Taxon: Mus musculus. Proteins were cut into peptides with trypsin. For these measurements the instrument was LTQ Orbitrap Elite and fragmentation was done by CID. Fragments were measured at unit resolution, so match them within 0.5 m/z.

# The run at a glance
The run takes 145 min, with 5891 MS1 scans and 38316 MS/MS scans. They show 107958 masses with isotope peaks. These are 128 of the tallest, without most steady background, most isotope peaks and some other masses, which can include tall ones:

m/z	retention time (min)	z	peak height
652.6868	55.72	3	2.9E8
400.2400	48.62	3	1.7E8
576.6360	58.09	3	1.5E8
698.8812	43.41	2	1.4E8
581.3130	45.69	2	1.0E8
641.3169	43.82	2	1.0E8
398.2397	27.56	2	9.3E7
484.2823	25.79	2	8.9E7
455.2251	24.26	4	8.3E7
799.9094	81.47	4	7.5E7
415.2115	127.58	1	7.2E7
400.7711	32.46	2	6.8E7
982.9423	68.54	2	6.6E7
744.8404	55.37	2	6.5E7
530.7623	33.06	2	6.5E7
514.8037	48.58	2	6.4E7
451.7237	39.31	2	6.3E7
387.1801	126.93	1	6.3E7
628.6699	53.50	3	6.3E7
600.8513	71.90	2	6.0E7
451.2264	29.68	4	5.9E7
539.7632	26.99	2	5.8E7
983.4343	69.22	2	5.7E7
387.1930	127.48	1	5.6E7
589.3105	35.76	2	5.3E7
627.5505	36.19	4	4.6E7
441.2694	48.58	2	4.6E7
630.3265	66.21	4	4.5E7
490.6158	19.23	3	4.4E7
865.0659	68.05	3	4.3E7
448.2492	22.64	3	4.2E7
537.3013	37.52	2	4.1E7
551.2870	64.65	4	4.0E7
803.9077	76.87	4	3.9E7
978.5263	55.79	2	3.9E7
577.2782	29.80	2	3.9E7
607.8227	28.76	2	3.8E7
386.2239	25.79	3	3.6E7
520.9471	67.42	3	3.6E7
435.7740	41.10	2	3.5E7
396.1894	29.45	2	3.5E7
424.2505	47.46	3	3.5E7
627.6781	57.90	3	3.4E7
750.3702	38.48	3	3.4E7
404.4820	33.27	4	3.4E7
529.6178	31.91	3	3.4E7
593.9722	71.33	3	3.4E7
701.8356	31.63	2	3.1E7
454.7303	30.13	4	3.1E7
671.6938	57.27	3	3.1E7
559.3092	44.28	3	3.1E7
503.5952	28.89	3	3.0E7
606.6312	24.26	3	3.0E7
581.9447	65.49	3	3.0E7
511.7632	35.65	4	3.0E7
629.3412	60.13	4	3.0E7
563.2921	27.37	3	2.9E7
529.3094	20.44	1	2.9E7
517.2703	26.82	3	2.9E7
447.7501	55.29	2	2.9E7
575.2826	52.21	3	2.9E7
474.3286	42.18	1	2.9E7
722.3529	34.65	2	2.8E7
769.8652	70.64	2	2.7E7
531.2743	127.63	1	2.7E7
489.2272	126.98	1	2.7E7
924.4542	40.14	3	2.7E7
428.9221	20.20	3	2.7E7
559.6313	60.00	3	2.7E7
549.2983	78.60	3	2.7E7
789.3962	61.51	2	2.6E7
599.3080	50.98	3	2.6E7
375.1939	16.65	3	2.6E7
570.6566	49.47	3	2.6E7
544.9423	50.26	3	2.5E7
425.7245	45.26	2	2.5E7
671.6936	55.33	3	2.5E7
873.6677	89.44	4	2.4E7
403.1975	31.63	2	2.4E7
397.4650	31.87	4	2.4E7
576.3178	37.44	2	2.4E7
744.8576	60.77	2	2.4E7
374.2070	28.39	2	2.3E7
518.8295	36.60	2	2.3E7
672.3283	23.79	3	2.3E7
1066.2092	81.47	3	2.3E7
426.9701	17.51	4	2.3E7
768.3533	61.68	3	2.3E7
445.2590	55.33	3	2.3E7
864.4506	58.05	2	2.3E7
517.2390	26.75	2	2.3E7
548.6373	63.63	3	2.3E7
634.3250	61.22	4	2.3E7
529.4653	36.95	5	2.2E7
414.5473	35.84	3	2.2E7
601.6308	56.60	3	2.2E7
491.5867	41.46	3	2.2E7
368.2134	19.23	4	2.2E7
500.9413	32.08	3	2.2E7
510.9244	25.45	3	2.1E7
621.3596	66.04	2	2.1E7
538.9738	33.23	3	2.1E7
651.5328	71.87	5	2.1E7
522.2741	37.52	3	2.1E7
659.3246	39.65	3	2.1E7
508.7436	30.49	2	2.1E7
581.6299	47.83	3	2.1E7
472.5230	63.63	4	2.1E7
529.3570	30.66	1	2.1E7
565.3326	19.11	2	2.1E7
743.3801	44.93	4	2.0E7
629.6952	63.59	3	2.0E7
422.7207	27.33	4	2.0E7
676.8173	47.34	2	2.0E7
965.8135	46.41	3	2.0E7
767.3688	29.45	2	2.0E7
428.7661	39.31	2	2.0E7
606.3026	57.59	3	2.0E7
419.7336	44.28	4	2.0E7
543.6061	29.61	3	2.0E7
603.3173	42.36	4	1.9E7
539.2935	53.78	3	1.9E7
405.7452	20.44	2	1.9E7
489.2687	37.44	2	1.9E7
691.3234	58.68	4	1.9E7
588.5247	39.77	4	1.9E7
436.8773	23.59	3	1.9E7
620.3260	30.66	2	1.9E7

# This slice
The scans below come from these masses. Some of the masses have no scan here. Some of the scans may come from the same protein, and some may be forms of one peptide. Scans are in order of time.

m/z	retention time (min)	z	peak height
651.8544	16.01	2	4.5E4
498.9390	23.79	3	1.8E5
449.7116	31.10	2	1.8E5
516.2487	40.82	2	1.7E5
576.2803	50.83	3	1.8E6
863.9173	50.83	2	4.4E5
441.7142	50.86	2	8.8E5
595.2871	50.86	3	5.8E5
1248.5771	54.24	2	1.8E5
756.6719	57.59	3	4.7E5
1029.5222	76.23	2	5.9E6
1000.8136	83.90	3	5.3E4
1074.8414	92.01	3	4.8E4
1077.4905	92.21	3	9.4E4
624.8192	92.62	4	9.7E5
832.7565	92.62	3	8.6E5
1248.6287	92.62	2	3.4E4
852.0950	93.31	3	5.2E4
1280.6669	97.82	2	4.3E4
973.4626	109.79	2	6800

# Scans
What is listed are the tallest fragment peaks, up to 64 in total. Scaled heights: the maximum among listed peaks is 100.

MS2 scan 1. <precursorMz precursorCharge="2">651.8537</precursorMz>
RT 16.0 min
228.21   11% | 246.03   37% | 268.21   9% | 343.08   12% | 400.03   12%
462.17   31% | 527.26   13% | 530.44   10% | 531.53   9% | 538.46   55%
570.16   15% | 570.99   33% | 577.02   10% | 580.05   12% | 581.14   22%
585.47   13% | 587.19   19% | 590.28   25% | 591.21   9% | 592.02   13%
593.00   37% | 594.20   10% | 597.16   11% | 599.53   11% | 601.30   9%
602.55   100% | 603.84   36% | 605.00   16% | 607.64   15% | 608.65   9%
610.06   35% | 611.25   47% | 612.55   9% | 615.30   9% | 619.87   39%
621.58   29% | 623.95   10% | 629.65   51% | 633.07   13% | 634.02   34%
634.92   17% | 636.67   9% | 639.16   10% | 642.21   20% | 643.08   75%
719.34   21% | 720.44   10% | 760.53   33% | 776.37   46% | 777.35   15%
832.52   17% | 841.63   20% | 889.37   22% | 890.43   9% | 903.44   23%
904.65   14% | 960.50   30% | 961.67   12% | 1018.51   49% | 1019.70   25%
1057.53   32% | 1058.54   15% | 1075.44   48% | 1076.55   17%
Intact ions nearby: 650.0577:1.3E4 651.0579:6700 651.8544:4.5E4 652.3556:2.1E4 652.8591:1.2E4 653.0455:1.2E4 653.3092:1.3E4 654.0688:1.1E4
Interpretation: VKDALE[+57.0215]KSEAR - low, 60%; or VKDALEK[+57.0215]SEAR - very low, 15%; or other - very low, 25%
The doubt is over which residue is modified.
Ions assigned, taking the likeliest candidate:
228.21   11% (b2) | 246.03   37% (y2) | 268.21   9% (unassigned) | 343.08   12% (b3) | 400.03   12% (unassigned)
462.17   31% (y4) | 527.26   13% (b5) | 530.44   10% (unassigned) | 531.53   9% (unassigned) | 538.46   55% (y9^2)
570.16   15% (unassigned) | 570.99   33% (unassigned) | 577.02   10% (unassigned) | 580.05   12% (unassigned) | 581.14   22% (unassigned)
585.47   13% (unassigned) | 587.19   19% (unassigned) | 590.28   25% (y5) | 591.21   9% (y5 M+1) | 592.02   13% (unassigned)
593.00   37% (unassigned) | 594.20   10% (unassigned) | 597.16   11% (unassigned) | 599.53   11% (unassigned) | 601.30   9% (unassigned)
602.55   100% (y10^2) | 603.84   36% (unassigned) | 605.00   16% (unassigned) | 607.64   15% (unassigned) | 608.65   9% (unassigned)
610.06   35% (unassigned) | 611.25   47% (unassigned) | 612.55   9% (unassigned) | 615.30   9% (unassigned) | 619.87   39% (unassigned)
621.58   29% (unassigned) | 623.95   10% (unassigned) | 629.65   51% (unassigned) | 633.07   13% (unassigned) | 634.02   34% (unassigned)
634.92   17% (unassigned) | 636.67   9% (unassigned) | 639.16   10% (unassigned) | 642.21   20% (unassigned) | 643.08   75% (precursor-18^2)
719.34   21% (unassigned) | 720.44   10% (unassigned) | 760.53   33% (unassigned) | 776.37   46% (y6) | 777.35   15% (y6 M+1)
832.52   17% (unassigned) | 841.63   20% (unassigned) | 889.37   22% (y7) | 890.43   9% (y7 M+1) | 903.44   23% (unassigned)
904.65   14% (unassigned) | 960.50   30% (y8) | 961.67   12% (y8 M+1) | 1018.51   49% (unassigned) | 1019.70   25% (unassigned)
1057.53   32% (b9) | 1058.54   15% (b9 M+1) | 1075.44   48% (y9) | 1076.55   17% (y9 M+1)

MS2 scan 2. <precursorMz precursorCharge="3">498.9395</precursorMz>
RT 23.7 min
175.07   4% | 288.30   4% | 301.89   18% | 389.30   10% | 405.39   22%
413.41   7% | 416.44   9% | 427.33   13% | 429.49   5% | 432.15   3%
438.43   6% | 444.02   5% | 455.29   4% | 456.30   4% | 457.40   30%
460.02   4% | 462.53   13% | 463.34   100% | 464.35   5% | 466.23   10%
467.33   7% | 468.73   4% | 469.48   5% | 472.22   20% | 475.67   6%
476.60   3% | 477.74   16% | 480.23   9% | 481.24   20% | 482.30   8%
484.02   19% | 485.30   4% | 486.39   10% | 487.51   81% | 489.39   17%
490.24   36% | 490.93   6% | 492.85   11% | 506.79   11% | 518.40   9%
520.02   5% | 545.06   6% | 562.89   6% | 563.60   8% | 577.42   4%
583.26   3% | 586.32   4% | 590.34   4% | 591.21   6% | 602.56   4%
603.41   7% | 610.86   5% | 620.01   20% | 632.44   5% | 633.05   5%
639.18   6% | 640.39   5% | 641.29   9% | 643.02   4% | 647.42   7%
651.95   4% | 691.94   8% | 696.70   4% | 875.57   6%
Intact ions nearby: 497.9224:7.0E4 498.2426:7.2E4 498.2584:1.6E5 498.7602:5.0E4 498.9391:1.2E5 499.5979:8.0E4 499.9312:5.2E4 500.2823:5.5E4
Interpretation: QKLIHGGNEETLR - high, 99%
Ions assigned:
175.07   4% (y1) | 288.30   4% (y2) | 301.89   18% (unassigned) | 389.30   10% (y3) | 405.39   22% (unassigned)
413.41   7% (unassigned) | 416.44   9% (unassigned) | 427.33   13% (unassigned) | 429.49   5% (unassigned) | 432.15   3% (unassigned)
438.43   6% (y8^2) | 444.02   5% (unassigned) | 455.29   4% (unassigned) | 456.30   4% (unassigned) | 457.40   30% (unassigned)
460.02   4% (unassigned) | 462.53   13% (unassigned) | 463.34   100% (unassigned) | 464.35   5% (unassigned) | 466.23   10% (b4-17)
467.33   7% (unassigned) | 468.73   4% (unassigned) | 469.48   5% (unassigned) | 472.22   20% (unassigned) | 475.67   6% (unassigned)
476.60   3% (unassigned) | 477.74   16% (unassigned) | 480.23   9% (b9-18^2) | 481.24   20% (unassigned) | 482.30   8% (unassigned)
484.02   19% (unassigned) | 485.30   4% (unassigned) | 486.39   10% (unassigned) | 487.51   81% (unassigned) | 489.39   17% (b9^2)
490.24   36% (unassigned) | 490.93   6% (unassigned) | 492.85   11% (unassigned) | 506.79   11% (y9^2) | 518.40   9% (y4)
520.02   5% (unassigned) | 545.06   6% (unassigned) | 562.89   6% (unassigned) | 563.60   8% (unassigned) | 577.42   4% (unassigned)
583.26   3% (unassigned) | 586.32   4% (unassigned) | 590.34   4% (unassigned) | 591.21   6% (unassigned) | 602.56   4% (unassigned)
603.41   7% (b5-17) | 610.86   5% (unassigned) | 620.01   20% (y11^2) | 632.44   5% (unassigned) | 633.05   5% (unassigned)
639.18   6% (unassigned) | 640.39   5% (unassigned) | 641.29   9% (unassigned) | 643.02   4% (unassigned) | 647.42   7% (y5)
651.95   4% (unassigned) | 691.94   8% (unassigned) | 696.70   4% (unassigned) | 875.57   6% (y8)

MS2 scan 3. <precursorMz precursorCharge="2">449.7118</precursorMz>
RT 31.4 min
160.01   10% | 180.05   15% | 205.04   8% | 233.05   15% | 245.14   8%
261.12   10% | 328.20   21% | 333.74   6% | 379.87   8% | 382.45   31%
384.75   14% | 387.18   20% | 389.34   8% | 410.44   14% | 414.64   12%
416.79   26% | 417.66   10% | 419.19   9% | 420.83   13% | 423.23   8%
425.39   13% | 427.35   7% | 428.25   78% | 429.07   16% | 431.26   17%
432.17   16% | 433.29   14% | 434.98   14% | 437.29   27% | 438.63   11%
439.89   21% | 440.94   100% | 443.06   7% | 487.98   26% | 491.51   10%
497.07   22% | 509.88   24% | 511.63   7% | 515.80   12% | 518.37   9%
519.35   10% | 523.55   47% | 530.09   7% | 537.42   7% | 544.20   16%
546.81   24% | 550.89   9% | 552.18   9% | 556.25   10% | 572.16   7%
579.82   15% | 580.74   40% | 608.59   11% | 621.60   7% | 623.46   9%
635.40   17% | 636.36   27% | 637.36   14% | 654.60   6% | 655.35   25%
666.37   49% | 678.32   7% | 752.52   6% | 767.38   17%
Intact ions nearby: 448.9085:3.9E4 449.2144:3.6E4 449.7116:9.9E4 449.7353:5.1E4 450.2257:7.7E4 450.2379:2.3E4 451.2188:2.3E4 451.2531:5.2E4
Interpretation: MTFQM[+15.9949]PK - high, 98%
Ions assigned:
160.01   10% (unassigned) | 180.05   15% (unassigned) | 205.04   8% (a2) | 233.05   15% (b2) | 245.14   8% (unassigned)
261.12   10% (unassigned) | 328.20   21% (unassigned) | 333.74   6% (y5^2) | 379.87   8% (unassigned) | 382.45   31% (unassigned)
384.75   14% (unassigned) | 387.18   20% (unassigned) | 389.34   8% (unassigned) | 410.44   14% (unassigned) | 414.64   12% (unassigned)
416.79   26% (unassigned) | 417.66   10% (unassigned) | 419.19   9% (unassigned) | 420.83   13% (unassigned) | 423.23   8% (unassigned)
425.39   13% (unassigned) | 427.35   7% (unassigned) | 428.25   78% (unassigned) | 429.07   16% (unassigned) | 431.26   17% (unassigned)
432.17   16% (unassigned) | 433.29   14% (unassigned) | 434.98   14% (unassigned) | 437.29   27% (unassigned) | 438.63   11% (unassigned)
439.89   21% (unassigned) | 440.94   100% (precursor-18^2) | 443.06   7% (unassigned) | 487.98   26% (unassigned) | 491.51   10% (unassigned)
497.07   22% (unassigned) | 509.88   24% (unassigned) | 511.63   7% (unassigned) | 515.80   12% (unassigned) | 518.37   9% (unassigned)
519.35   10% (y4) | 523.55   47% (unassigned) | 530.09   7% (unassigned) | 537.42   7% (unassigned) | 544.20   16% (unassigned)
546.81   24% (unassigned) | 550.89   9% (unassigned) | 552.18   9% (unassigned) | 556.25   10% (unassigned) | 572.16   7% (unassigned)
579.82   15% (unassigned) | 580.74   40% (unassigned) | 608.59   11% (unassigned) | 621.60   7% (unassigned) | 623.46   9% (unassigned)
635.40   17% (unassigned) | 636.36   27% (unassigned) | 637.36   14% (unassigned) | 654.60   6% (unassigned) | 655.35   25% (b5)
666.37   49% (y5) | 678.32   7% (unassigned) | 752.52   6% (b6) | 767.38   17% (y6)

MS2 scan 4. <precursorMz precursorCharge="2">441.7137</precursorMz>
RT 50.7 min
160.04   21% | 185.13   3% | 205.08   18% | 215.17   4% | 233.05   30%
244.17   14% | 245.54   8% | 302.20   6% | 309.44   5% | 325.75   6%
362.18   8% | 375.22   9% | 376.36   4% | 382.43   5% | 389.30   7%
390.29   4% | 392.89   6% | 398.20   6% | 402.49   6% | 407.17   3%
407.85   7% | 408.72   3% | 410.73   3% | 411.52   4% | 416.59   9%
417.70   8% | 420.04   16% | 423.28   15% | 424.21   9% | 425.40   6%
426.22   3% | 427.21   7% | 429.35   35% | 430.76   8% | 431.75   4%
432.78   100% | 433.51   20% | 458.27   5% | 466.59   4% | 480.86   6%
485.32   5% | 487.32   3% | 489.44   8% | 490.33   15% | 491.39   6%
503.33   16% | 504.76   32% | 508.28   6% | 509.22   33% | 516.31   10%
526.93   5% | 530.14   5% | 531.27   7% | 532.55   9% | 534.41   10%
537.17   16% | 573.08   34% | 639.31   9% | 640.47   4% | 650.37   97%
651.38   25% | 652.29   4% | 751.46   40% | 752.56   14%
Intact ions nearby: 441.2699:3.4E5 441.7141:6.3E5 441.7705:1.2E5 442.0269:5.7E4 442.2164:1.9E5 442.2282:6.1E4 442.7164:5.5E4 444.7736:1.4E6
Relative to scan 3, the neutral mass is about 16.00 Da lighter. Shared peaks include that scan's b2. Shifted by that mass, divided by the ion's charge: scan 3's b5 to 639.31, y4 to 503.33, y5 to 650.37, y5^2 to 325.75, y6 to 751.46.
Interpretation: MTFQMPK - high, 99%
Ions assigned:
160.04   21% (unassigned) | 185.13   3% (unassigned) | 205.08   18% (a2) | 215.17   4% (b2-18) | 233.05   30% (b2)
244.17   14% (y2) | 245.54   8% (unassigned) | 302.20   6% (unassigned) | 309.44   5% (unassigned) | 325.75   6% (y5^2)
362.18   8% (b3-18) | 375.22   9% (y3) | 376.36   4% (unassigned) | 382.43   5% (unassigned) | 389.30   7% (unassigned)
390.29   4% (unassigned) | 392.89   6% (unassigned) | 398.20   6% (unassigned) | 402.49   6% (unassigned) | 407.17   3% (unassigned)
407.85   7% (unassigned) | 408.72   3% (unassigned) | 410.73   3% (unassigned) | 411.52   4% (unassigned) | 416.59   9% (unassigned)
417.70   8% (unassigned) | 420.04   16% (unassigned) | 423.28   15% (unassigned) | 424.21   9% (unassigned) | 425.40   6% (unassigned)
426.22   3% (unassigned) | 427.21   7% (unassigned) | 429.35   35% (unassigned) | 430.76   8% (unassigned) | 431.75   4% (unassigned)
432.78   100% (precursor-18^2) | 433.51   20% (unassigned) | 458.27   5% (unassigned) | 466.59   4% (unassigned) | 480.86   6% (unassigned)
485.32   5% (y4-18) | 487.32   3% (unassigned) | 489.44   8% (unassigned) | 490.33   15% (b4-18) | 491.39   6% (b4-18 M+1)
503.33   16% (y4) | 504.76   32% (unassigned) | 508.28   6% (b4) | 509.22   33% (unassigned) | 516.31   10% (unassigned)
526.93   5% (unassigned) | 530.14   5% (unassigned) | 531.27   7% (unassigned) | 532.55   9% (unassigned) | 534.41   10% (unassigned)
537.17   16% (unassigned) | 573.08   34% (unassigned) | 639.31   9% (b5) | 640.47   4% (b5 M+1) | 650.37   97% (y5)
651.38   25% (y5 M+1) | 652.29   4% (unassigned) | 751.46   40% (y6) | 752.56   14% (y6 M+1)

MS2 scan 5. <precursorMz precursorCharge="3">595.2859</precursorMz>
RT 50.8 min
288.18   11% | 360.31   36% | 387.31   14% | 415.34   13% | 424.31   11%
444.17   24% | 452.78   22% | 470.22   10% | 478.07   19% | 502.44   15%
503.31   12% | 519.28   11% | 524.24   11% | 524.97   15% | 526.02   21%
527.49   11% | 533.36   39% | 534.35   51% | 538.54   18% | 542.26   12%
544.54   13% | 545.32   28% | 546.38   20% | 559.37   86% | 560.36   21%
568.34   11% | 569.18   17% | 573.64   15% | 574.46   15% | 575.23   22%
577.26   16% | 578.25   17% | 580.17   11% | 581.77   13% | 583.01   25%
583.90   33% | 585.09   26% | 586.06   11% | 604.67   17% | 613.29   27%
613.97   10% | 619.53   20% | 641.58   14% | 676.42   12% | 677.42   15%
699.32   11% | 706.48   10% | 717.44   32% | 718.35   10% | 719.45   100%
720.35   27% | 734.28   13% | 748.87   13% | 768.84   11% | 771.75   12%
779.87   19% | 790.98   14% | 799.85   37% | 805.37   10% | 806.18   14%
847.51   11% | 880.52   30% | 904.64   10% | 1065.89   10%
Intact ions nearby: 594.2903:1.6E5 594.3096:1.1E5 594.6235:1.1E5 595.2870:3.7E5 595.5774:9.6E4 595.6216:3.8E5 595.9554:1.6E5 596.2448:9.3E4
Interpretation: GEMK[+57.0215]ITYGQC[+57.0215]GDVLR - medium, 65%; or [+57.0215]-GEMKITYGQC[+57.0215]GDVLR - very low, 15%; or GEM[+57.0215]KITYGQC[+57.0215]GDVLR - very low, 5%; or other - very low, 15%
The doubt is over which residue is modified.
Ions assigned, taking the likeliest candidate:
288.18   11% (y2) | 360.31   36% (y6^2) | 387.31   14% (y3) | 415.34   13% (unassigned) | 424.31   11% (y7^2)
444.17   24% (unassigned) | 452.78   22% (y8^2) | 470.22   10% (unassigned) | 478.07   19% (unassigned) | 502.44   15% (y4)
503.31   12% (unassigned) | 519.28   11% (unassigned) | 524.24   11% (unassigned) | 524.97   15% (unassigned) | 526.02   21% (unassigned)
527.49   11% (unassigned) | 533.36   39% (b9^2) | 534.35   51% (y9^2) | 538.54   18% (unassigned) | 542.26   12% (unassigned)
544.54   13% (unassigned) | 545.32   28% (unassigned) | 546.38   20% (unassigned) | 559.37   86% (y5) | 560.36   21% (y5 M+1)
568.34   11% (unassigned) | 569.18   17% (unassigned) | 573.64   15% (unassigned) | 574.46   15% (unassigned) | 575.23   22% (unassigned)
577.26   16% (unassigned) | 578.25   17% (unassigned) | 580.17   11% (unassigned) | 581.77   13% (unassigned) | 583.01   25% (unassigned)
583.90   33% (unassigned) | 585.09   26% (unassigned) | 586.06   11% (unassigned) | 604.67   17% (unassigned) | 613.29   27% (b10^2)
613.97   10% (unassigned) | 619.53   20% (unassigned) | 641.58   14% (y11^2) | 676.42   12% (unassigned) | 677.42   15% (unassigned)
699.32   11% (b12^2 or b6-18) | 706.48   10% (unassigned) | 717.44   32% (b6) | 718.35   10% (b6 M+1) | 719.45   100% (y6)
720.35   27% (y6 M+1) | 734.28   13% (y12^2) | 748.87   13% (b13^2) | 768.84   11% (unassigned) | 771.75   12% (unassigned)
779.87   19% (unassigned) | 790.98   14% (unassigned) | 799.85   37% (y13^2) | 805.37   10% (b14^2) | 806.18   14% (unassigned)
847.51   11% (y7) | 880.52   30% (b7) | 904.64   10% (y8) | 1065.89   10% (unassigned)

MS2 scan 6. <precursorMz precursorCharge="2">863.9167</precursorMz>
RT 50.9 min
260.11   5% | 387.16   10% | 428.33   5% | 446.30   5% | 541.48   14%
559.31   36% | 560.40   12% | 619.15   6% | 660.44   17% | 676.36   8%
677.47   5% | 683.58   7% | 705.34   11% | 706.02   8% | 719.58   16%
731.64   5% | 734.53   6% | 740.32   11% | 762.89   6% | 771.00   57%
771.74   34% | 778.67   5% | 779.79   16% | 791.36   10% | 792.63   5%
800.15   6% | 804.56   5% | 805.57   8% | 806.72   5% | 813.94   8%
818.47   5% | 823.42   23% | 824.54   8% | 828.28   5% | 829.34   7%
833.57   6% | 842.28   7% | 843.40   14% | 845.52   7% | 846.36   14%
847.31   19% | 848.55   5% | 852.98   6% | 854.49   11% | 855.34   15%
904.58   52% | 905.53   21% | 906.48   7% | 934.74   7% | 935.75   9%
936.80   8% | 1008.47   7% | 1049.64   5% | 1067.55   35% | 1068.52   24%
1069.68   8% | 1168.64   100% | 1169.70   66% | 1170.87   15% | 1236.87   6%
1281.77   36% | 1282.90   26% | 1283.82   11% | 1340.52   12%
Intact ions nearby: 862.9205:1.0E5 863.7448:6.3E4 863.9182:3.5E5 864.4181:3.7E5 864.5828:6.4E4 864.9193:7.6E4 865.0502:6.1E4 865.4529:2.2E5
Interpretation: GEMKITYGQC[+57.0215]GDVLR - high, 99%
Ions assigned:
260.11   5% (unassigned) | 387.16   10% (y3) | 428.33   5% (b4-18) | 446.30   5% (b4) | 541.48   14% (b5-18 or y5-18)
559.31   36% (y5 or b5) | 560.40   12% (unassigned) | 619.15   6% (unassigned) | 660.44   17% (b6) | 676.36   8% (unassigned)
677.47   5% (unassigned) | 683.58   7% (unassigned) | 705.34   11% (y12^2) | 706.02   8% (unassigned) | 719.58   16% (y6)
731.64   5% (unassigned) | 734.53   6% (unassigned) | 740.32   11% (unassigned) | 762.89   6% (unassigned) | 771.00   57% (y13^2)
771.74   34% (unassigned) | 778.67   5% (unassigned) | 779.79   16% (unassigned) | 791.36   10% (unassigned) | 792.63   5% (unassigned)
800.15   6% (unassigned) | 804.56   5% (unassigned) | 805.57   8% (b7-18) | 806.72   5% (b7-18 M+1) | 813.94   8% (unassigned)
818.47   5% (unassigned) | 823.42   23% (b7) | 824.54   8% (b7 M+1) | 828.28   5% (unassigned) | 829.34   7% (y7-18)
833.57   6% (unassigned) | 842.28   7% (unassigned) | 843.40   14% (unassigned) | 845.52   7% (unassigned) | 846.36   14% (unassigned)
847.31   19% (y7) | 848.55   5% (unassigned) | 852.98   6% (unassigned) | 854.49   11% (unassigned) | 855.34   15% (unassigned)
904.58   52% (y8) | 905.53   21% (y8 M+1) | 906.48   7% (unassigned) | 934.74   7% (unassigned) | 935.75   9% (unassigned)
936.80   8% (unassigned) | 1008.47   7% (b9) | 1049.64   5% (y9-18) | 1067.55   35% (y9) | 1068.52   24% (y9 M+1)
1069.68   8% (unassigned) | 1168.64   100% (y10) | 1169.70   66% (y10 M+1) | 1170.87   15% (unassigned) | 1236.87   6% (unassigned)
1281.77   36% (y11) | 1282.90   26% (y11 M+1) | 1283.82   11% (unassigned) | 1340.52   12% (b12)

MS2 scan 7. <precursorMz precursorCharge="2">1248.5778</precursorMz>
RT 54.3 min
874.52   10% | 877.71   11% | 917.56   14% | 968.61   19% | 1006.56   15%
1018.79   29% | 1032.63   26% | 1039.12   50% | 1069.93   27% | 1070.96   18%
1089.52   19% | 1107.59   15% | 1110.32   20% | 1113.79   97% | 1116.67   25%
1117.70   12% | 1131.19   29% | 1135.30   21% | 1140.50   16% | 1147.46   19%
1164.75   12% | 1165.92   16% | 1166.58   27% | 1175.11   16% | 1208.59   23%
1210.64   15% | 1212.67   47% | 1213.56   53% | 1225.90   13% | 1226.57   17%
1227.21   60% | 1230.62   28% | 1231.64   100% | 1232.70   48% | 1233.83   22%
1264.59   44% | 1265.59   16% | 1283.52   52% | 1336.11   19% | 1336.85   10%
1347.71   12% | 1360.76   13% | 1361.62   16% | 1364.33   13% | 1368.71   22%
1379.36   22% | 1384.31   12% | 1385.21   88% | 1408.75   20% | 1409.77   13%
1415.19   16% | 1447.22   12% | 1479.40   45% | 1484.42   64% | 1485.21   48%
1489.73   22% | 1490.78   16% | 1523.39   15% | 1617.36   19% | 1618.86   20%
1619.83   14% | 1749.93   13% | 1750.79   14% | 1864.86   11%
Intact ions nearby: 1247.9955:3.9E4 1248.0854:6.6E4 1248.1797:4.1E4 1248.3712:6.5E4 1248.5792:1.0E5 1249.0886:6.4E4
Interpretation: VKEMTERLEDEEEMNAELTAK picked at isotope +1 - very low, 20%; or VKEMTER[+0.9840]LEDEEEMNAELTAK - very low, 10%; or other - medium, 70%
The extra dalton could be deamidation or an isotope peak.
Ions assigned, taking the likeliest candidate:
874.52   10% (b7) | 877.71   11% (unassigned) | 917.56   14% (unassigned) | 968.61   19% (unassigned) | 1006.56   15% (y9)
1018.79   29% (unassigned) | 1032.63   26% (unassigned) | 1039.12   50% (unassigned) | 1069.93   27% (unassigned) | 1070.96   18% (unassigned)
1089.52   19% (unassigned) | 1107.59   15% (unassigned) | 1110.32   20% (unassigned) | 1113.79   97% (unassigned) | 1116.67   25% (b9)
1117.70   12% (b9 M+1) | 1131.19   29% (unassigned) | 1135.30   21% (unassigned) | 1140.50   16% (unassigned) | 1147.46   19% (unassigned)
1164.75   12% (unassigned) | 1165.92   16% (unassigned) | 1166.58   27% (unassigned) | 1175.11   16% (unassigned) | 1208.59   23% (unassigned)
1210.64   15% (unassigned) | 1212.67   47% (unassigned) | 1213.56   53% (b10-18) | 1225.90   13% (unassigned) | 1226.57   17% (unassigned)
1227.21   60% (unassigned) | 1230.62   28% (unassigned) | 1231.64   100% (b10) | 1232.70   48% (b10 M+1) | 1233.83   22% (unassigned)
1264.59   44% (y11) | 1265.59   16% (y11 M+1) | 1283.52   52% (unassigned) | 1336.11   19% (unassigned) | 1336.85   10% (unassigned)
1347.71   12% (unassigned) | 1360.76   13% (b11) | 1361.62   16% (y12-18) | 1364.33   13% (unassigned) | 1368.71   22% (unassigned)
1379.36   22% (unassigned) | 1384.31   12% (unassigned) | 1385.21   88% (unassigned) | 1408.75   20% (unassigned) | 1409.77   13% (unassigned)
1415.19   16% (unassigned) | 1447.22   12% (unassigned) | 1479.40   45% (unassigned) | 1484.42   64% (unassigned) | 1485.21   48% (unassigned)
1489.73   22% (b12) | 1490.78   16% (b12 M+1) | 1523.39   15% (unassigned) | 1617.36   19% (unassigned) | 1618.86   20% (b13)
1619.83   14% (b13 M+1) | 1749.93   13% (b14) | 1750.79   14% (b14 M+1) | 1864.86   11% (unassigned)

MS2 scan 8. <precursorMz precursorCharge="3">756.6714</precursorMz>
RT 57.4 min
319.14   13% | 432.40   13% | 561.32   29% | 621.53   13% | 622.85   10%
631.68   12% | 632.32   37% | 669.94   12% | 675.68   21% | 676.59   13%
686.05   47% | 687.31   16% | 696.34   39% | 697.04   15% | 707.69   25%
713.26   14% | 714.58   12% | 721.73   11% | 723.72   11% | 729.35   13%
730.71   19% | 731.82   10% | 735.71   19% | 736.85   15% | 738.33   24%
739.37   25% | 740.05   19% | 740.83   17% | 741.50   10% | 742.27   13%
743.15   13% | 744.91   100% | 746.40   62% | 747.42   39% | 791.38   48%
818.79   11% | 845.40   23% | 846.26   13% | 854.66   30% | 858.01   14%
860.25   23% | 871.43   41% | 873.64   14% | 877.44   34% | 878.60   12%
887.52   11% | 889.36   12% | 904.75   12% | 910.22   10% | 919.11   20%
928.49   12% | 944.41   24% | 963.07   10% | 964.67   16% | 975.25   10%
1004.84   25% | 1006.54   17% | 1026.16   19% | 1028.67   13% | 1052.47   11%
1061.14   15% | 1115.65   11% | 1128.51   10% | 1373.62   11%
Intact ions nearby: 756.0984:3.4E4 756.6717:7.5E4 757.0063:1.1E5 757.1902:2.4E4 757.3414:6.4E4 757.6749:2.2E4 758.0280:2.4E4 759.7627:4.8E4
Interpretation: EMTERLEDEEEMNAELTAK - high, 99%
Ions assigned:
319.14   13% (y3) | 432.40   13% (y4) | 561.32   29% (y5) | 621.53   13% (unassigned) | 622.85   10% (b10-18^2)
631.68   12% (b10^2) | 632.32   37% (y6) | 669.94   12% (unassigned) | 675.68   21% (unassigned) | 676.59   13% (unassigned)
686.05   47% (unassigned) | 687.31   16% (b11-18^2) | 696.34   39% (b11^2) | 697.04   15% (unassigned) | 707.69   25% (unassigned)
713.26   14% (unassigned) | 714.58   12% (unassigned) | 721.73   11% (unassigned) | 723.72   11% (unassigned) | 729.35   13% (y7-17)
730.71   19% (unassigned) | 731.82   10% (unassigned) | 735.71   19% (unassigned) | 736.85   15% (unassigned) | 738.33   24% (unassigned)
739.37   25% (unassigned) | 740.05   19% (unassigned) | 740.83   17% (unassigned) | 741.50   10% (unassigned) | 742.27   13% (unassigned)
743.15   13% (unassigned) | 744.91   100% (unassigned) | 746.40   62% (y7) | 747.42   39% (y7 M+1) | 791.38   48% (unassigned)
818.79   11% (b13^2) | 845.40   23% (b14-18^2) | 846.26   13% (unassigned) | 854.66   30% (b14^2) | 858.01   14% (unassigned)
860.25   23% (unassigned) | 871.43   41% (b7-18) | 873.64   14% (unassigned) | 877.44   34% (y8) | 878.60   12% (y8 M+1)
887.52   11% (unassigned) | 889.36   12% (b7) | 904.75   12% (unassigned) | 910.22   10% (unassigned) | 919.11   20% (b15^2)
928.49   12% (unassigned) | 944.41   24% (unassigned) | 963.07   10% (unassigned) | 964.67   16% (unassigned) | 975.25   10% (unassigned)
1004.84   25% (unassigned) | 1006.54   17% (y9) | 1026.16   19% (b17^2) | 1028.67   13% (unassigned) | 1052.47   11% (b18-18^2)
1061.14   15% (unassigned) | 1115.65   11% (unassigned) | 1128.51   10% (unassigned) | 1373.62   11% (unassigned)

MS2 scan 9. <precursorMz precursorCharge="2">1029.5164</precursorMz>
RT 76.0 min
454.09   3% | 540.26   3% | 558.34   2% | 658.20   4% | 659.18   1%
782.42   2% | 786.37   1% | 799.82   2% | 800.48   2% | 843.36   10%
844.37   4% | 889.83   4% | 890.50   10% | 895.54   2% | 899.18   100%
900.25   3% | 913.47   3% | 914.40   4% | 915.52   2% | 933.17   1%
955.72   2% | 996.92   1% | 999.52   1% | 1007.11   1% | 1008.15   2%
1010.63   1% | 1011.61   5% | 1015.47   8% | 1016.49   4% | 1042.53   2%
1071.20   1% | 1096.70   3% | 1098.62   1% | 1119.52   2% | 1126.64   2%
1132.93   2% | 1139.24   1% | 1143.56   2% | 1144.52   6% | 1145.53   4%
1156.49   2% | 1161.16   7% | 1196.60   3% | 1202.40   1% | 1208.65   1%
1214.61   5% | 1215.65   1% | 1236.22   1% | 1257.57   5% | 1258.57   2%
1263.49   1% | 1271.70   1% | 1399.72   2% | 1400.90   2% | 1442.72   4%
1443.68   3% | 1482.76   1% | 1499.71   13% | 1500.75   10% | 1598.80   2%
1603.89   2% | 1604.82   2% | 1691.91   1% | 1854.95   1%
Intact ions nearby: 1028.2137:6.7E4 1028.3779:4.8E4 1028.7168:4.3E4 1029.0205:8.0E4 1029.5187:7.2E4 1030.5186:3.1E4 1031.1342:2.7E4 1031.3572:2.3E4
Interpretation: FLPTVGGQLETAGQGFSYGK picked at isotope +1 - fairly high, 90%
Ions assigned:
454.09   3% (y4) | 540.26   3% (b5-18) | 558.34   2% (b5) | 658.20   4% (y6) | 659.18   1% (y6 M+1)
782.42   2% (b8-18) | 786.37   1% (y7) | 799.82   2% (unassigned) | 800.48   2% (unassigned) | 843.36   10% (y8)
844.37   4% (y8 M+1) | 889.83   4% (unassigned) | 890.50   10% (unassigned) | 895.54   2% (unassigned) | 899.18   100% (y18^2)
900.25   3% (unassigned) | 913.47   3% (b9) | 914.40   4% (y9) | 915.52   2% (y9 M+1) | 933.17   1% (unassigned)
955.72   2% (y19^2) | 996.92   1% (unassigned) | 999.52   1% (unassigned) | 1007.11   1% (unassigned) | 1008.15   2% (unassigned)
1010.63   1% (unassigned) | 1011.61   5% (unassigned) | 1015.47   8% (y10) | 1016.49   4% (y10 M+1) | 1042.53   2% (b10)
1071.20   1% (unassigned) | 1096.70   3% (unassigned) | 1098.62   1% (unassigned) | 1119.52   2% (unassigned) | 1126.64   2% (unassigned)
1132.93   2% (unassigned) | 1139.24   1% (unassigned) | 1143.56   2% (b11) | 1144.52   6% (y11) | 1145.53   4% (y11 M+1)
1156.49   2% (unassigned) | 1161.16   7% (unassigned) | 1196.60   3% (b12-18) | 1202.40   1% (unassigned) | 1208.65   1% (unassigned)
1214.61   5% (b12) | 1215.65   1% (b12 M+1) | 1236.22   1% (unassigned) | 1257.57   5% (y12) | 1258.57   2% (y12 M+1)
1263.49   1% (unassigned) | 1271.70   1% (unassigned) | 1399.72   2% (b14) | 1400.90   2% (b14 M+1) | 1442.72   4% (y14)
1443.68   3% (y14 M+1) | 1482.76   1% (unassigned) | 1499.71   13% (y15) | 1500.75   10% (y15 M+1) | 1598.80   2% (unassigned)
1603.89   2% (unassigned) | 1604.82   2% (unassigned) | 1691.91   1% (unassigned) | 1854.95   1% (unassigned)

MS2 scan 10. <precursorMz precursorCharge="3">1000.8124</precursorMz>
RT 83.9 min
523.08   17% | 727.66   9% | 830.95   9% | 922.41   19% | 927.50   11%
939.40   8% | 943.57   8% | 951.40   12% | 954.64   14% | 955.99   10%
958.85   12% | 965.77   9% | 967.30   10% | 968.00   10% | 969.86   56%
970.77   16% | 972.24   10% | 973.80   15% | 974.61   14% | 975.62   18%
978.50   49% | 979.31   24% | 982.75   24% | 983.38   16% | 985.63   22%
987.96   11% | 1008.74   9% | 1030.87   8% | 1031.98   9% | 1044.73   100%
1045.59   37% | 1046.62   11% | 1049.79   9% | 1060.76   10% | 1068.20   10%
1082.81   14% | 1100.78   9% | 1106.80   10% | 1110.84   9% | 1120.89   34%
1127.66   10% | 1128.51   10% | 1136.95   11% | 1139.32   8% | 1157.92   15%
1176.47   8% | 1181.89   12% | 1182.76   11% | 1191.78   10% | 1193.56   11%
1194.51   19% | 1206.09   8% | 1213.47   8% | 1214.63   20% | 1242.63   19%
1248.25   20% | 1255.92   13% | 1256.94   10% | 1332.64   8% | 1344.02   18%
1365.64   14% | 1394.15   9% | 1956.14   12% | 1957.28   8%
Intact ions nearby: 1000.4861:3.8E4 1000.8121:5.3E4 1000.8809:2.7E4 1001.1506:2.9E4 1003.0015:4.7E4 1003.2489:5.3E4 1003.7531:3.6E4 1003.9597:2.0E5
Interpretation: NAEKAGAGEVN[+0.9840]GDVGDEDLLPGYLNDIPR picked at isotope +1 - medium, 65%; or other - very low, 35%
Ions assigned:
523.08   17% (y9^2) | 727.66   9% (y6) | 830.95   9% (unassigned) | 922.41   19% (unassigned) | 927.50   11% (b10)
939.40   8% (unassigned) | 943.57   8% (unassigned) | 951.40   12% (y17^2) | 954.64   14% (unassigned) | 955.99   10% (unassigned)
958.85   12% (unassigned) | 965.77   9% (unassigned) | 967.30   10% (unassigned) | 968.00   10% (unassigned) | 969.86   56% (b20-18^2)
970.77   16% (unassigned) | 972.24   10% (unassigned) | 973.80   15% (unassigned) | 974.61   14% (unassigned) | 975.62   18% (unassigned)
978.50   49% (b20^2) | 979.31   24% (unassigned) | 982.75   24% (unassigned) | 983.38   16% (unassigned) | 985.63   22% (unassigned)
987.96   11% (unassigned) | 1008.74   9% (unassigned) | 1030.87   8% (unassigned) | 1031.98   9% (unassigned) | 1044.73   100% (y9)
1045.59   37% (y9 M+1) | 1046.62   11% (unassigned) | 1049.79   9% (unassigned) | 1060.76   10% (unassigned) | 1068.20   10% (unassigned)
1082.81   14% (unassigned) | 1100.78   9% (unassigned) | 1106.80   10% (unassigned) | 1110.84   9% (unassigned) | 1120.89   34% (unassigned)
1127.66   10% (unassigned) | 1128.51   10% (unassigned) | 1136.95   11% (unassigned) | 1139.32   8% (unassigned) | 1157.92   15% (y10)
1176.47   8% (unassigned) | 1181.89   12% (unassigned) | 1182.76   11% (unassigned) | 1191.78   10% (unassigned) | 1193.56   11% (b24^2)
1194.51   19% (unassigned) | 1206.09   8% (unassigned) | 1213.47   8% (unassigned) | 1214.63   20% (b13) | 1242.63   19% (unassigned)
1248.25   20% (unassigned) | 1255.92   13% (unassigned) | 1256.94   10% (unassigned) | 1332.64   8% (unassigned) | 1344.02   18% (unassigned)
1365.64   14% (unassigned) | 1394.15   9% (unassigned) | 1956.14   12% (b20) | 1957.28   8% (b20 M+1)

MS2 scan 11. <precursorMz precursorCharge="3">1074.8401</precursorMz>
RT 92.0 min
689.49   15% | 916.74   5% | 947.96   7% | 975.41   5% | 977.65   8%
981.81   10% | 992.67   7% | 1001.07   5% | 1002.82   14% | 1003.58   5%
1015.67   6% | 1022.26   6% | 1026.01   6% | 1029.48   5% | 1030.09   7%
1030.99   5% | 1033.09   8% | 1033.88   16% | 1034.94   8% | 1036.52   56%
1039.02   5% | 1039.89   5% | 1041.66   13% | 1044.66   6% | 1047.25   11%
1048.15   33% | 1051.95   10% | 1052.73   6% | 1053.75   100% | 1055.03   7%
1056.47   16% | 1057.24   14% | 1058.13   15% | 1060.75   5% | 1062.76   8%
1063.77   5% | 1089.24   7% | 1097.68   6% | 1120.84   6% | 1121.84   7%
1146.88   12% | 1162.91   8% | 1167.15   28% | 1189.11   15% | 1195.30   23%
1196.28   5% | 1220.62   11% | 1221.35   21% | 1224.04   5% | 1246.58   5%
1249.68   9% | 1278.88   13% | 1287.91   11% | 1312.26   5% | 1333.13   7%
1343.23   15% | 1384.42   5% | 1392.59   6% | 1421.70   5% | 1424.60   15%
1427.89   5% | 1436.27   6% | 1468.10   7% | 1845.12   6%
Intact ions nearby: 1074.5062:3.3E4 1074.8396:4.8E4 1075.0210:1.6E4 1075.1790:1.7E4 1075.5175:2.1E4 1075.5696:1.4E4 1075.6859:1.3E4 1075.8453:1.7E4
Interpretation: unassigned

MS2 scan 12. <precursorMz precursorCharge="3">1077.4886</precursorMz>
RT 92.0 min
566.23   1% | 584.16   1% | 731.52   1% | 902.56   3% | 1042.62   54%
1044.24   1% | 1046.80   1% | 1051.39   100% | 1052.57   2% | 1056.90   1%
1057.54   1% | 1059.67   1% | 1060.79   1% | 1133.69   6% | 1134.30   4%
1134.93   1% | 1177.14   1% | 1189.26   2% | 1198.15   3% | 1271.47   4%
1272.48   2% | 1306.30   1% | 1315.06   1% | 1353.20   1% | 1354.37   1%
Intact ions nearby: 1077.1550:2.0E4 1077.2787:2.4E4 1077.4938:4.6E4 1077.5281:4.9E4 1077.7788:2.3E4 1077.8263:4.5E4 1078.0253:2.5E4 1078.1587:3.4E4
Interpretation: none found

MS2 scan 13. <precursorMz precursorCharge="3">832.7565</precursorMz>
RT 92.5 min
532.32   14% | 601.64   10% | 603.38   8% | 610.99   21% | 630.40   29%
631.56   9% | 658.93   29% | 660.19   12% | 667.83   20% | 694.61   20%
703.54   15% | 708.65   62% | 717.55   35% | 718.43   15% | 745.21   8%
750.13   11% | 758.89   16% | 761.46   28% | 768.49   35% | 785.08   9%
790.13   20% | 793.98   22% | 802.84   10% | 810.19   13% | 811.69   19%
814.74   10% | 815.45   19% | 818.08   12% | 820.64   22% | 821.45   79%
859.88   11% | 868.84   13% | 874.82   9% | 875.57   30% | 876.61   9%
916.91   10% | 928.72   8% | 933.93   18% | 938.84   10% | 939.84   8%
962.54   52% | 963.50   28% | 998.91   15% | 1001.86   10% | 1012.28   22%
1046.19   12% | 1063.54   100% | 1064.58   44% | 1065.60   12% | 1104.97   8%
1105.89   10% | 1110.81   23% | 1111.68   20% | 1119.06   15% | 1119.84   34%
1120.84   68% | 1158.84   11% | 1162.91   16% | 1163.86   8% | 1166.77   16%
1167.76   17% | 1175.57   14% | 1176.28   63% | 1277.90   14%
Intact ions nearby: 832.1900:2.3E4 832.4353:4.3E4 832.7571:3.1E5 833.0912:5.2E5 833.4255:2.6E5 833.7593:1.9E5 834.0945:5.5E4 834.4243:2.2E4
Interpretation: EKSEFKLELDDVTSNMEQIIK - high, 99%
Ions assigned:
532.32   14% (y9^2) | 601.64   10% (unassigned) | 603.38   8% (unassigned) | 610.99   21% (unassigned) | 630.40   29% (y5)
631.56   9% (y5 M+1) | 658.93   29% (unassigned) | 660.19   12% (unassigned) | 667.83   20% (b11^2) | 694.61   20% (unassigned)
703.54   15% (unassigned) | 708.65   62% (b18^3 or b12-18^2) | 717.55   35% (b12^2) | 718.43   15% (unassigned) | 745.21   8% (unassigned)
750.13   11% (unassigned) | 758.89   16% (unassigned) | 761.46   28% (y6) | 768.49   35% (unassigned) | 785.08   9% (unassigned)
790.13   20% (unassigned) | 793.98   22% (unassigned) | 802.84   10% (unassigned) | 810.19   13% (unassigned) | 811.69   19% (b14^2)
814.74   10% (unassigned) | 815.45   19% (unassigned) | 818.08   12% (y14^2) | 820.64   22% (unassigned) | 821.45   79% (unassigned)
859.88   11% (unassigned) | 868.84   13% (unassigned) | 874.82   9% (unassigned) | 875.57   30% (y7) | 876.61   9% (y7 M+1)
916.91   10% (unassigned) | 928.72   8% (unassigned) | 933.93   18% (b16^2) | 938.84   10% (unassigned) | 939.84   8% (unassigned)
962.54   52% (y8) | 963.50   28% (y8 M+1) | 998.91   15% (unassigned) | 1001.86   10% (unassigned) | 1012.28   22% (y17^2)
1046.19   12% (unassigned) | 1063.54   100% (y9) | 1064.58   44% (y9 M+1) | 1065.60   12% (unassigned) | 1104.97   8% (unassigned)
1105.89   10% (unassigned) | 1110.81   23% (unassigned) | 1111.68   20% (unassigned) | 1119.06   15% (b19^2) | 1119.84   34% (unassigned)
1120.84   68% (unassigned) | 1158.84   11% (unassigned) | 1162.91   16% (unassigned) | 1163.86   8% (unassigned) | 1166.77   16% (b20-18^2)
1167.76   17% (unassigned) | 1175.57   14% (b20^2) | 1176.28   63% (unassigned) | 1277.90   14% (unassigned)

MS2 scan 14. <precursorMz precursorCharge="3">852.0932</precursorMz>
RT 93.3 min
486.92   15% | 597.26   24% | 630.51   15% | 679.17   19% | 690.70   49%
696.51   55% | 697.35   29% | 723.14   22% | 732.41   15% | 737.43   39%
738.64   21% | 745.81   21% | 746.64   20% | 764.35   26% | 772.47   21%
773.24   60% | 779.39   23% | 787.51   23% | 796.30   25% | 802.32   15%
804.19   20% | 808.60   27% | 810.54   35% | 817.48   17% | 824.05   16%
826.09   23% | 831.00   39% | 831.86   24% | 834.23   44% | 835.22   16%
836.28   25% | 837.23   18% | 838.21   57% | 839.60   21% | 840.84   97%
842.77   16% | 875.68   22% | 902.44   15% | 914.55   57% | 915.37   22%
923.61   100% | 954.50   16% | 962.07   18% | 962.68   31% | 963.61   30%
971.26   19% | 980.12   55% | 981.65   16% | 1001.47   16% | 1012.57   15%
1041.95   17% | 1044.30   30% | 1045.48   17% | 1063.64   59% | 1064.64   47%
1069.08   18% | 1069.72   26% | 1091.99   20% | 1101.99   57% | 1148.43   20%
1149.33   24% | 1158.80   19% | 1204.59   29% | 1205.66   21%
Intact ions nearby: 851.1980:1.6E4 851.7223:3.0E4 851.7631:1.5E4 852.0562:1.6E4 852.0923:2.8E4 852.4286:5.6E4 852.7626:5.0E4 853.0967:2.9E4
Interpretation: EK[+58.0055]SEFKLELDDVTSNMEQIIK - very low, 30%; or EKSEFK[+58.0055]LELDDVTSNMEQIIK - very low, 25%; or other - low, 45%
The doubt is over which residue is modified.
Ions assigned, taking the likeliest candidate:
486.92   15% (unassigned) | 597.26   24% (unassigned) | 630.51   15% (unassigned) | 679.17   19% (b5) | 690.70   49% (unassigned)
696.51   55% (unassigned) | 697.35   29% (unassigned) | 723.14   22% (unassigned) | 732.41   15% (unassigned) | 737.43   39% (unassigned)
738.64   21% (unassigned) | 745.81   21% (unassigned) | 746.64   20% (unassigned) | 764.35   26% (unassigned) | 772.47   21% (unassigned)
773.24   60% (unassigned) | 779.39   23% (unassigned) | 787.51   23% (unassigned) | 796.30   25% (unassigned) | 802.32   15% (unassigned)
804.19   20% (unassigned) | 808.60   27% (unassigned) | 810.54   35% (unassigned) | 817.48   17% (unassigned) | 824.05   16% (unassigned)
826.09   23% (unassigned) | 831.00   39% (unassigned) | 831.86   24% (unassigned) | 834.23   44% (unassigned) | 835.22   16% (unassigned)
836.28   25% (unassigned) | 837.23   18% (unassigned) | 838.21   57% (unassigned) | 839.60   21% (unassigned) | 840.84   97% (b14^2)
842.77   16% (unassigned) | 875.68   22% (unassigned) | 902.44   15% (b7-18) | 914.55   57% (unassigned) | 915.37   22% (unassigned)
923.61   100% (unassigned) | 954.50   16% (unassigned) | 962.07   18% (unassigned) | 962.68   31% (y8) | 963.61   30% (unassigned)
971.26   19% (unassigned) | 980.12   55% (unassigned) | 981.65   16% (unassigned) | 1001.47   16% (unassigned) | 1012.57   15% (unassigned)
1041.95   17% (unassigned) | 1044.30   30% (unassigned) | 1045.48   17% (unassigned) | 1063.64   59% (y9) | 1064.64   47% (y9 M+1)
1069.08   18% (unassigned) | 1069.72   26% (unassigned) | 1091.99   20% (unassigned) | 1101.99   57% (unassigned) | 1148.43   20% (b19^2)
1149.33   24% (unassigned) | 1158.80   19% (unassigned) | 1204.59   29% (unassigned) | 1205.66   21% (unassigned)

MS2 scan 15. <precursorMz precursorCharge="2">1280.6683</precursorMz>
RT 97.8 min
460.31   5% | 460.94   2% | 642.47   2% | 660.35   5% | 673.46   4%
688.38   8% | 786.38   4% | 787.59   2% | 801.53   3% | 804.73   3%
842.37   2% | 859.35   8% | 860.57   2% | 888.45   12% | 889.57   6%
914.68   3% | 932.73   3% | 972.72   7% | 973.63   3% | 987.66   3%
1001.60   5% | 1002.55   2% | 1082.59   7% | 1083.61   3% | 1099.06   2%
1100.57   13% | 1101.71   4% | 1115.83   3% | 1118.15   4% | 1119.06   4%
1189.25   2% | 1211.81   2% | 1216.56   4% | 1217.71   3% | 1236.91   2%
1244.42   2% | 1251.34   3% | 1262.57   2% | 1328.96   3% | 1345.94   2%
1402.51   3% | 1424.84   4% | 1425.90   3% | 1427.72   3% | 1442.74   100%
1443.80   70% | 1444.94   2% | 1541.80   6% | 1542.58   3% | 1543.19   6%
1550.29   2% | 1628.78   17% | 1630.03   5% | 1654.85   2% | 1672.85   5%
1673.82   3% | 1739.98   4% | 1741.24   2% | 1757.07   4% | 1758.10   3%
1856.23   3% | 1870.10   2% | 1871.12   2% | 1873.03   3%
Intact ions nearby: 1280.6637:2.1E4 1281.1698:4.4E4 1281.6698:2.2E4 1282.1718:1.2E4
Interpretation: unassigned

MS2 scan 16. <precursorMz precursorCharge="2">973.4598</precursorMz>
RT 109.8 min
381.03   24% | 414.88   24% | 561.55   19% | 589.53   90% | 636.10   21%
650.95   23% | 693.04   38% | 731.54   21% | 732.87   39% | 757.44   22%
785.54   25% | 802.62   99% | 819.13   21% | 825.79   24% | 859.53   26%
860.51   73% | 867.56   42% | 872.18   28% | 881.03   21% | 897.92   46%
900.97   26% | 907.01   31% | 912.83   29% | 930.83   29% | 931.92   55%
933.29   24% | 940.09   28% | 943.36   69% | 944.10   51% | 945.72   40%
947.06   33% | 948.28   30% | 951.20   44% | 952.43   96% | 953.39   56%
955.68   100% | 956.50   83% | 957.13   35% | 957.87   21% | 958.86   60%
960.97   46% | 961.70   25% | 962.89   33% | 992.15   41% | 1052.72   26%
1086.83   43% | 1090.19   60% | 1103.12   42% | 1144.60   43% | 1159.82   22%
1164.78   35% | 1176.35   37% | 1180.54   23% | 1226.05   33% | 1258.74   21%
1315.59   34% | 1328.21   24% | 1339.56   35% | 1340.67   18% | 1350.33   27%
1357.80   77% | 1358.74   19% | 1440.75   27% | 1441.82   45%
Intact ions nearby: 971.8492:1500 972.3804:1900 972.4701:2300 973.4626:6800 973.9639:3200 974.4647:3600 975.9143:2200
Interpretation: GNAMVEEGHFAAEDVKAK[+43.0058] - very low, 15%; or IMLFTNEDDPHGRDSAK - very low, 15%; or other - medium, 70%
Ions assigned, taking the likeliest candidate:
381.03   24% (unassigned) | 414.88   24% (unassigned) | 561.55   19% (unassigned) | 589.53   90% (unassigned) | 636.10   21% (unassigned)
650.95   23% (unassigned) | 693.04   38% (unassigned) | 731.54   21% (b7) | 732.87   39% (unassigned) | 757.44   22% (unassigned)
785.54   25% (y7-18) | 802.62   99% (unassigned) | 819.13   21% (unassigned) | 825.79   24% (unassigned) | 859.53   26% (unassigned)
860.51   73% (unassigned) | 867.56   42% (unassigned) | 872.18   28% (unassigned) | 881.03   21% (unassigned) | 897.92   46% (unassigned)
900.97   26% (unassigned) | 907.01   31% (unassigned) | 912.83   29% (unassigned) | 930.83   29% (unassigned) | 931.92   55% (unassigned)
933.29   24% (unassigned) | 940.09   28% (unassigned) | 943.36   69% (unassigned) | 944.10   51% (unassigned) | 945.72   40% (unassigned)
947.06   33% (unassigned) | 948.28   30% (unassigned) | 951.20   44% (unassigned) | 952.43   96% (unassigned) | 953.39   56% (unassigned)
955.68   100% (unassigned) | 956.50   83% (unassigned) | 957.13   35% (unassigned) | 957.87   21% (unassigned) | 958.86   60% (unassigned)
960.97   46% (unassigned) | 961.70   25% (unassigned) | 962.89   33% (unassigned) | 992.15   41% (unassigned) | 1052.72   26% (unassigned)
1086.83   43% (unassigned) | 1090.19   60% (unassigned) | 1103.12   42% (unassigned) | 1144.60   43% (unassigned) | 1159.82   22% (unassigned)
1164.78   35% (unassigned) | 1176.35   37% (unassigned) | 1180.54   23% (unassigned) | 1226.05   33% (unassigned) | 1258.74   21% (unassigned)
1315.59   34% (unassigned) | 1328.21   24% (unassigned) | 1339.56   35% (unassigned) | 1340.67   18% (unassigned) | 1350.33   27% (unassigned)
1357.80   77% (unassigned) | 1358.74   19% (unassigned) | 1440.75   27% (unassigned) | 1441.82   45% (unassigned)

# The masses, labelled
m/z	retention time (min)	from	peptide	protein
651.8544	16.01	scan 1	VKDALE[+57.0215]KSEAR (uncertain)	Myh7 (or a close relative), if the peptide is right
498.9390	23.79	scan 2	QKLIHGGNEETLR	Cpt2
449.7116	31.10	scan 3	MTFQM[+15.9949]PK	Myoz1
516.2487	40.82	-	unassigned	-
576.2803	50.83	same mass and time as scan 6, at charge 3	GEMKITYGQC[+57.0215]GDVLR	Myl3 (or a close relative)
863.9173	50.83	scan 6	GEMKITYGQC[+57.0215]GDVLR	Myl3 (or a close relative)
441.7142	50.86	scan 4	MTFQMPK	Myoz1
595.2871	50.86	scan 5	GEMK[+57.0215]ITYGQC[+57.0215]GDVLR (site uncertain)	Myl3 (or a close relative)
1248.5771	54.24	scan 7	VKEMTERLEDEEEMNAELTAK picked at isotope +1 (only a guess)	Myh7 (or a close relative), if the peptide is right
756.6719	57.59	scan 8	EMTERLEDEEEMNAELTAK	Myh7 (or a close relative)
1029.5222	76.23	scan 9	FLPTVGGQLETAGQGFSYGK picked at isotope +1	Myoz1
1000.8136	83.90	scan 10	NAEKAGAGEVN[+0.9840]GDVGDEDLLPGYLNDIPR picked at isotope +1 (uncertain)	Klhl41, if the peptide is right
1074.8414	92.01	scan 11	unassigned	-
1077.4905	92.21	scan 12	unassigned	-
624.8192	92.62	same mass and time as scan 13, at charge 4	EKSEFKLELDDVTSNMEQIIK	Myh7 (or a close relative)
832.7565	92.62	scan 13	EKSEFKLELDDVTSNMEQIIK	Myh7 (or a close relative)
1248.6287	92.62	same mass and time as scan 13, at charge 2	EKSEFKLELDDVTSNMEQIIK	Myh7 (or a close relative)
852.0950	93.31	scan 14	EK[+58.0055]SEFKLELDDVTSNMEQIIK (only a guess)	Myh7 (or a close relative), if the peptide is right
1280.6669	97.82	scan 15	unassigned	-
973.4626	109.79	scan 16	GNAMVEEGHFAAEDVKAK[+43.0058] (only a guess)	Sptan1, if the peptide is right

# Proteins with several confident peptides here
- Scans 3, 4 and 9: 2 peptides of Myozenin-1 (Myoz1, Q9JK37). These scans cover residues 90-109 and 235-241 of its 296 residues.
- Scans 8 and 13: 2 peptides of Myosin-7 (Myh7, Q91Z83). These scans cover residues 921-939 and 1220-1240 of its 1935 residues. Each could also come from a close relative. Scans 1, 7 and 14 may belong here too.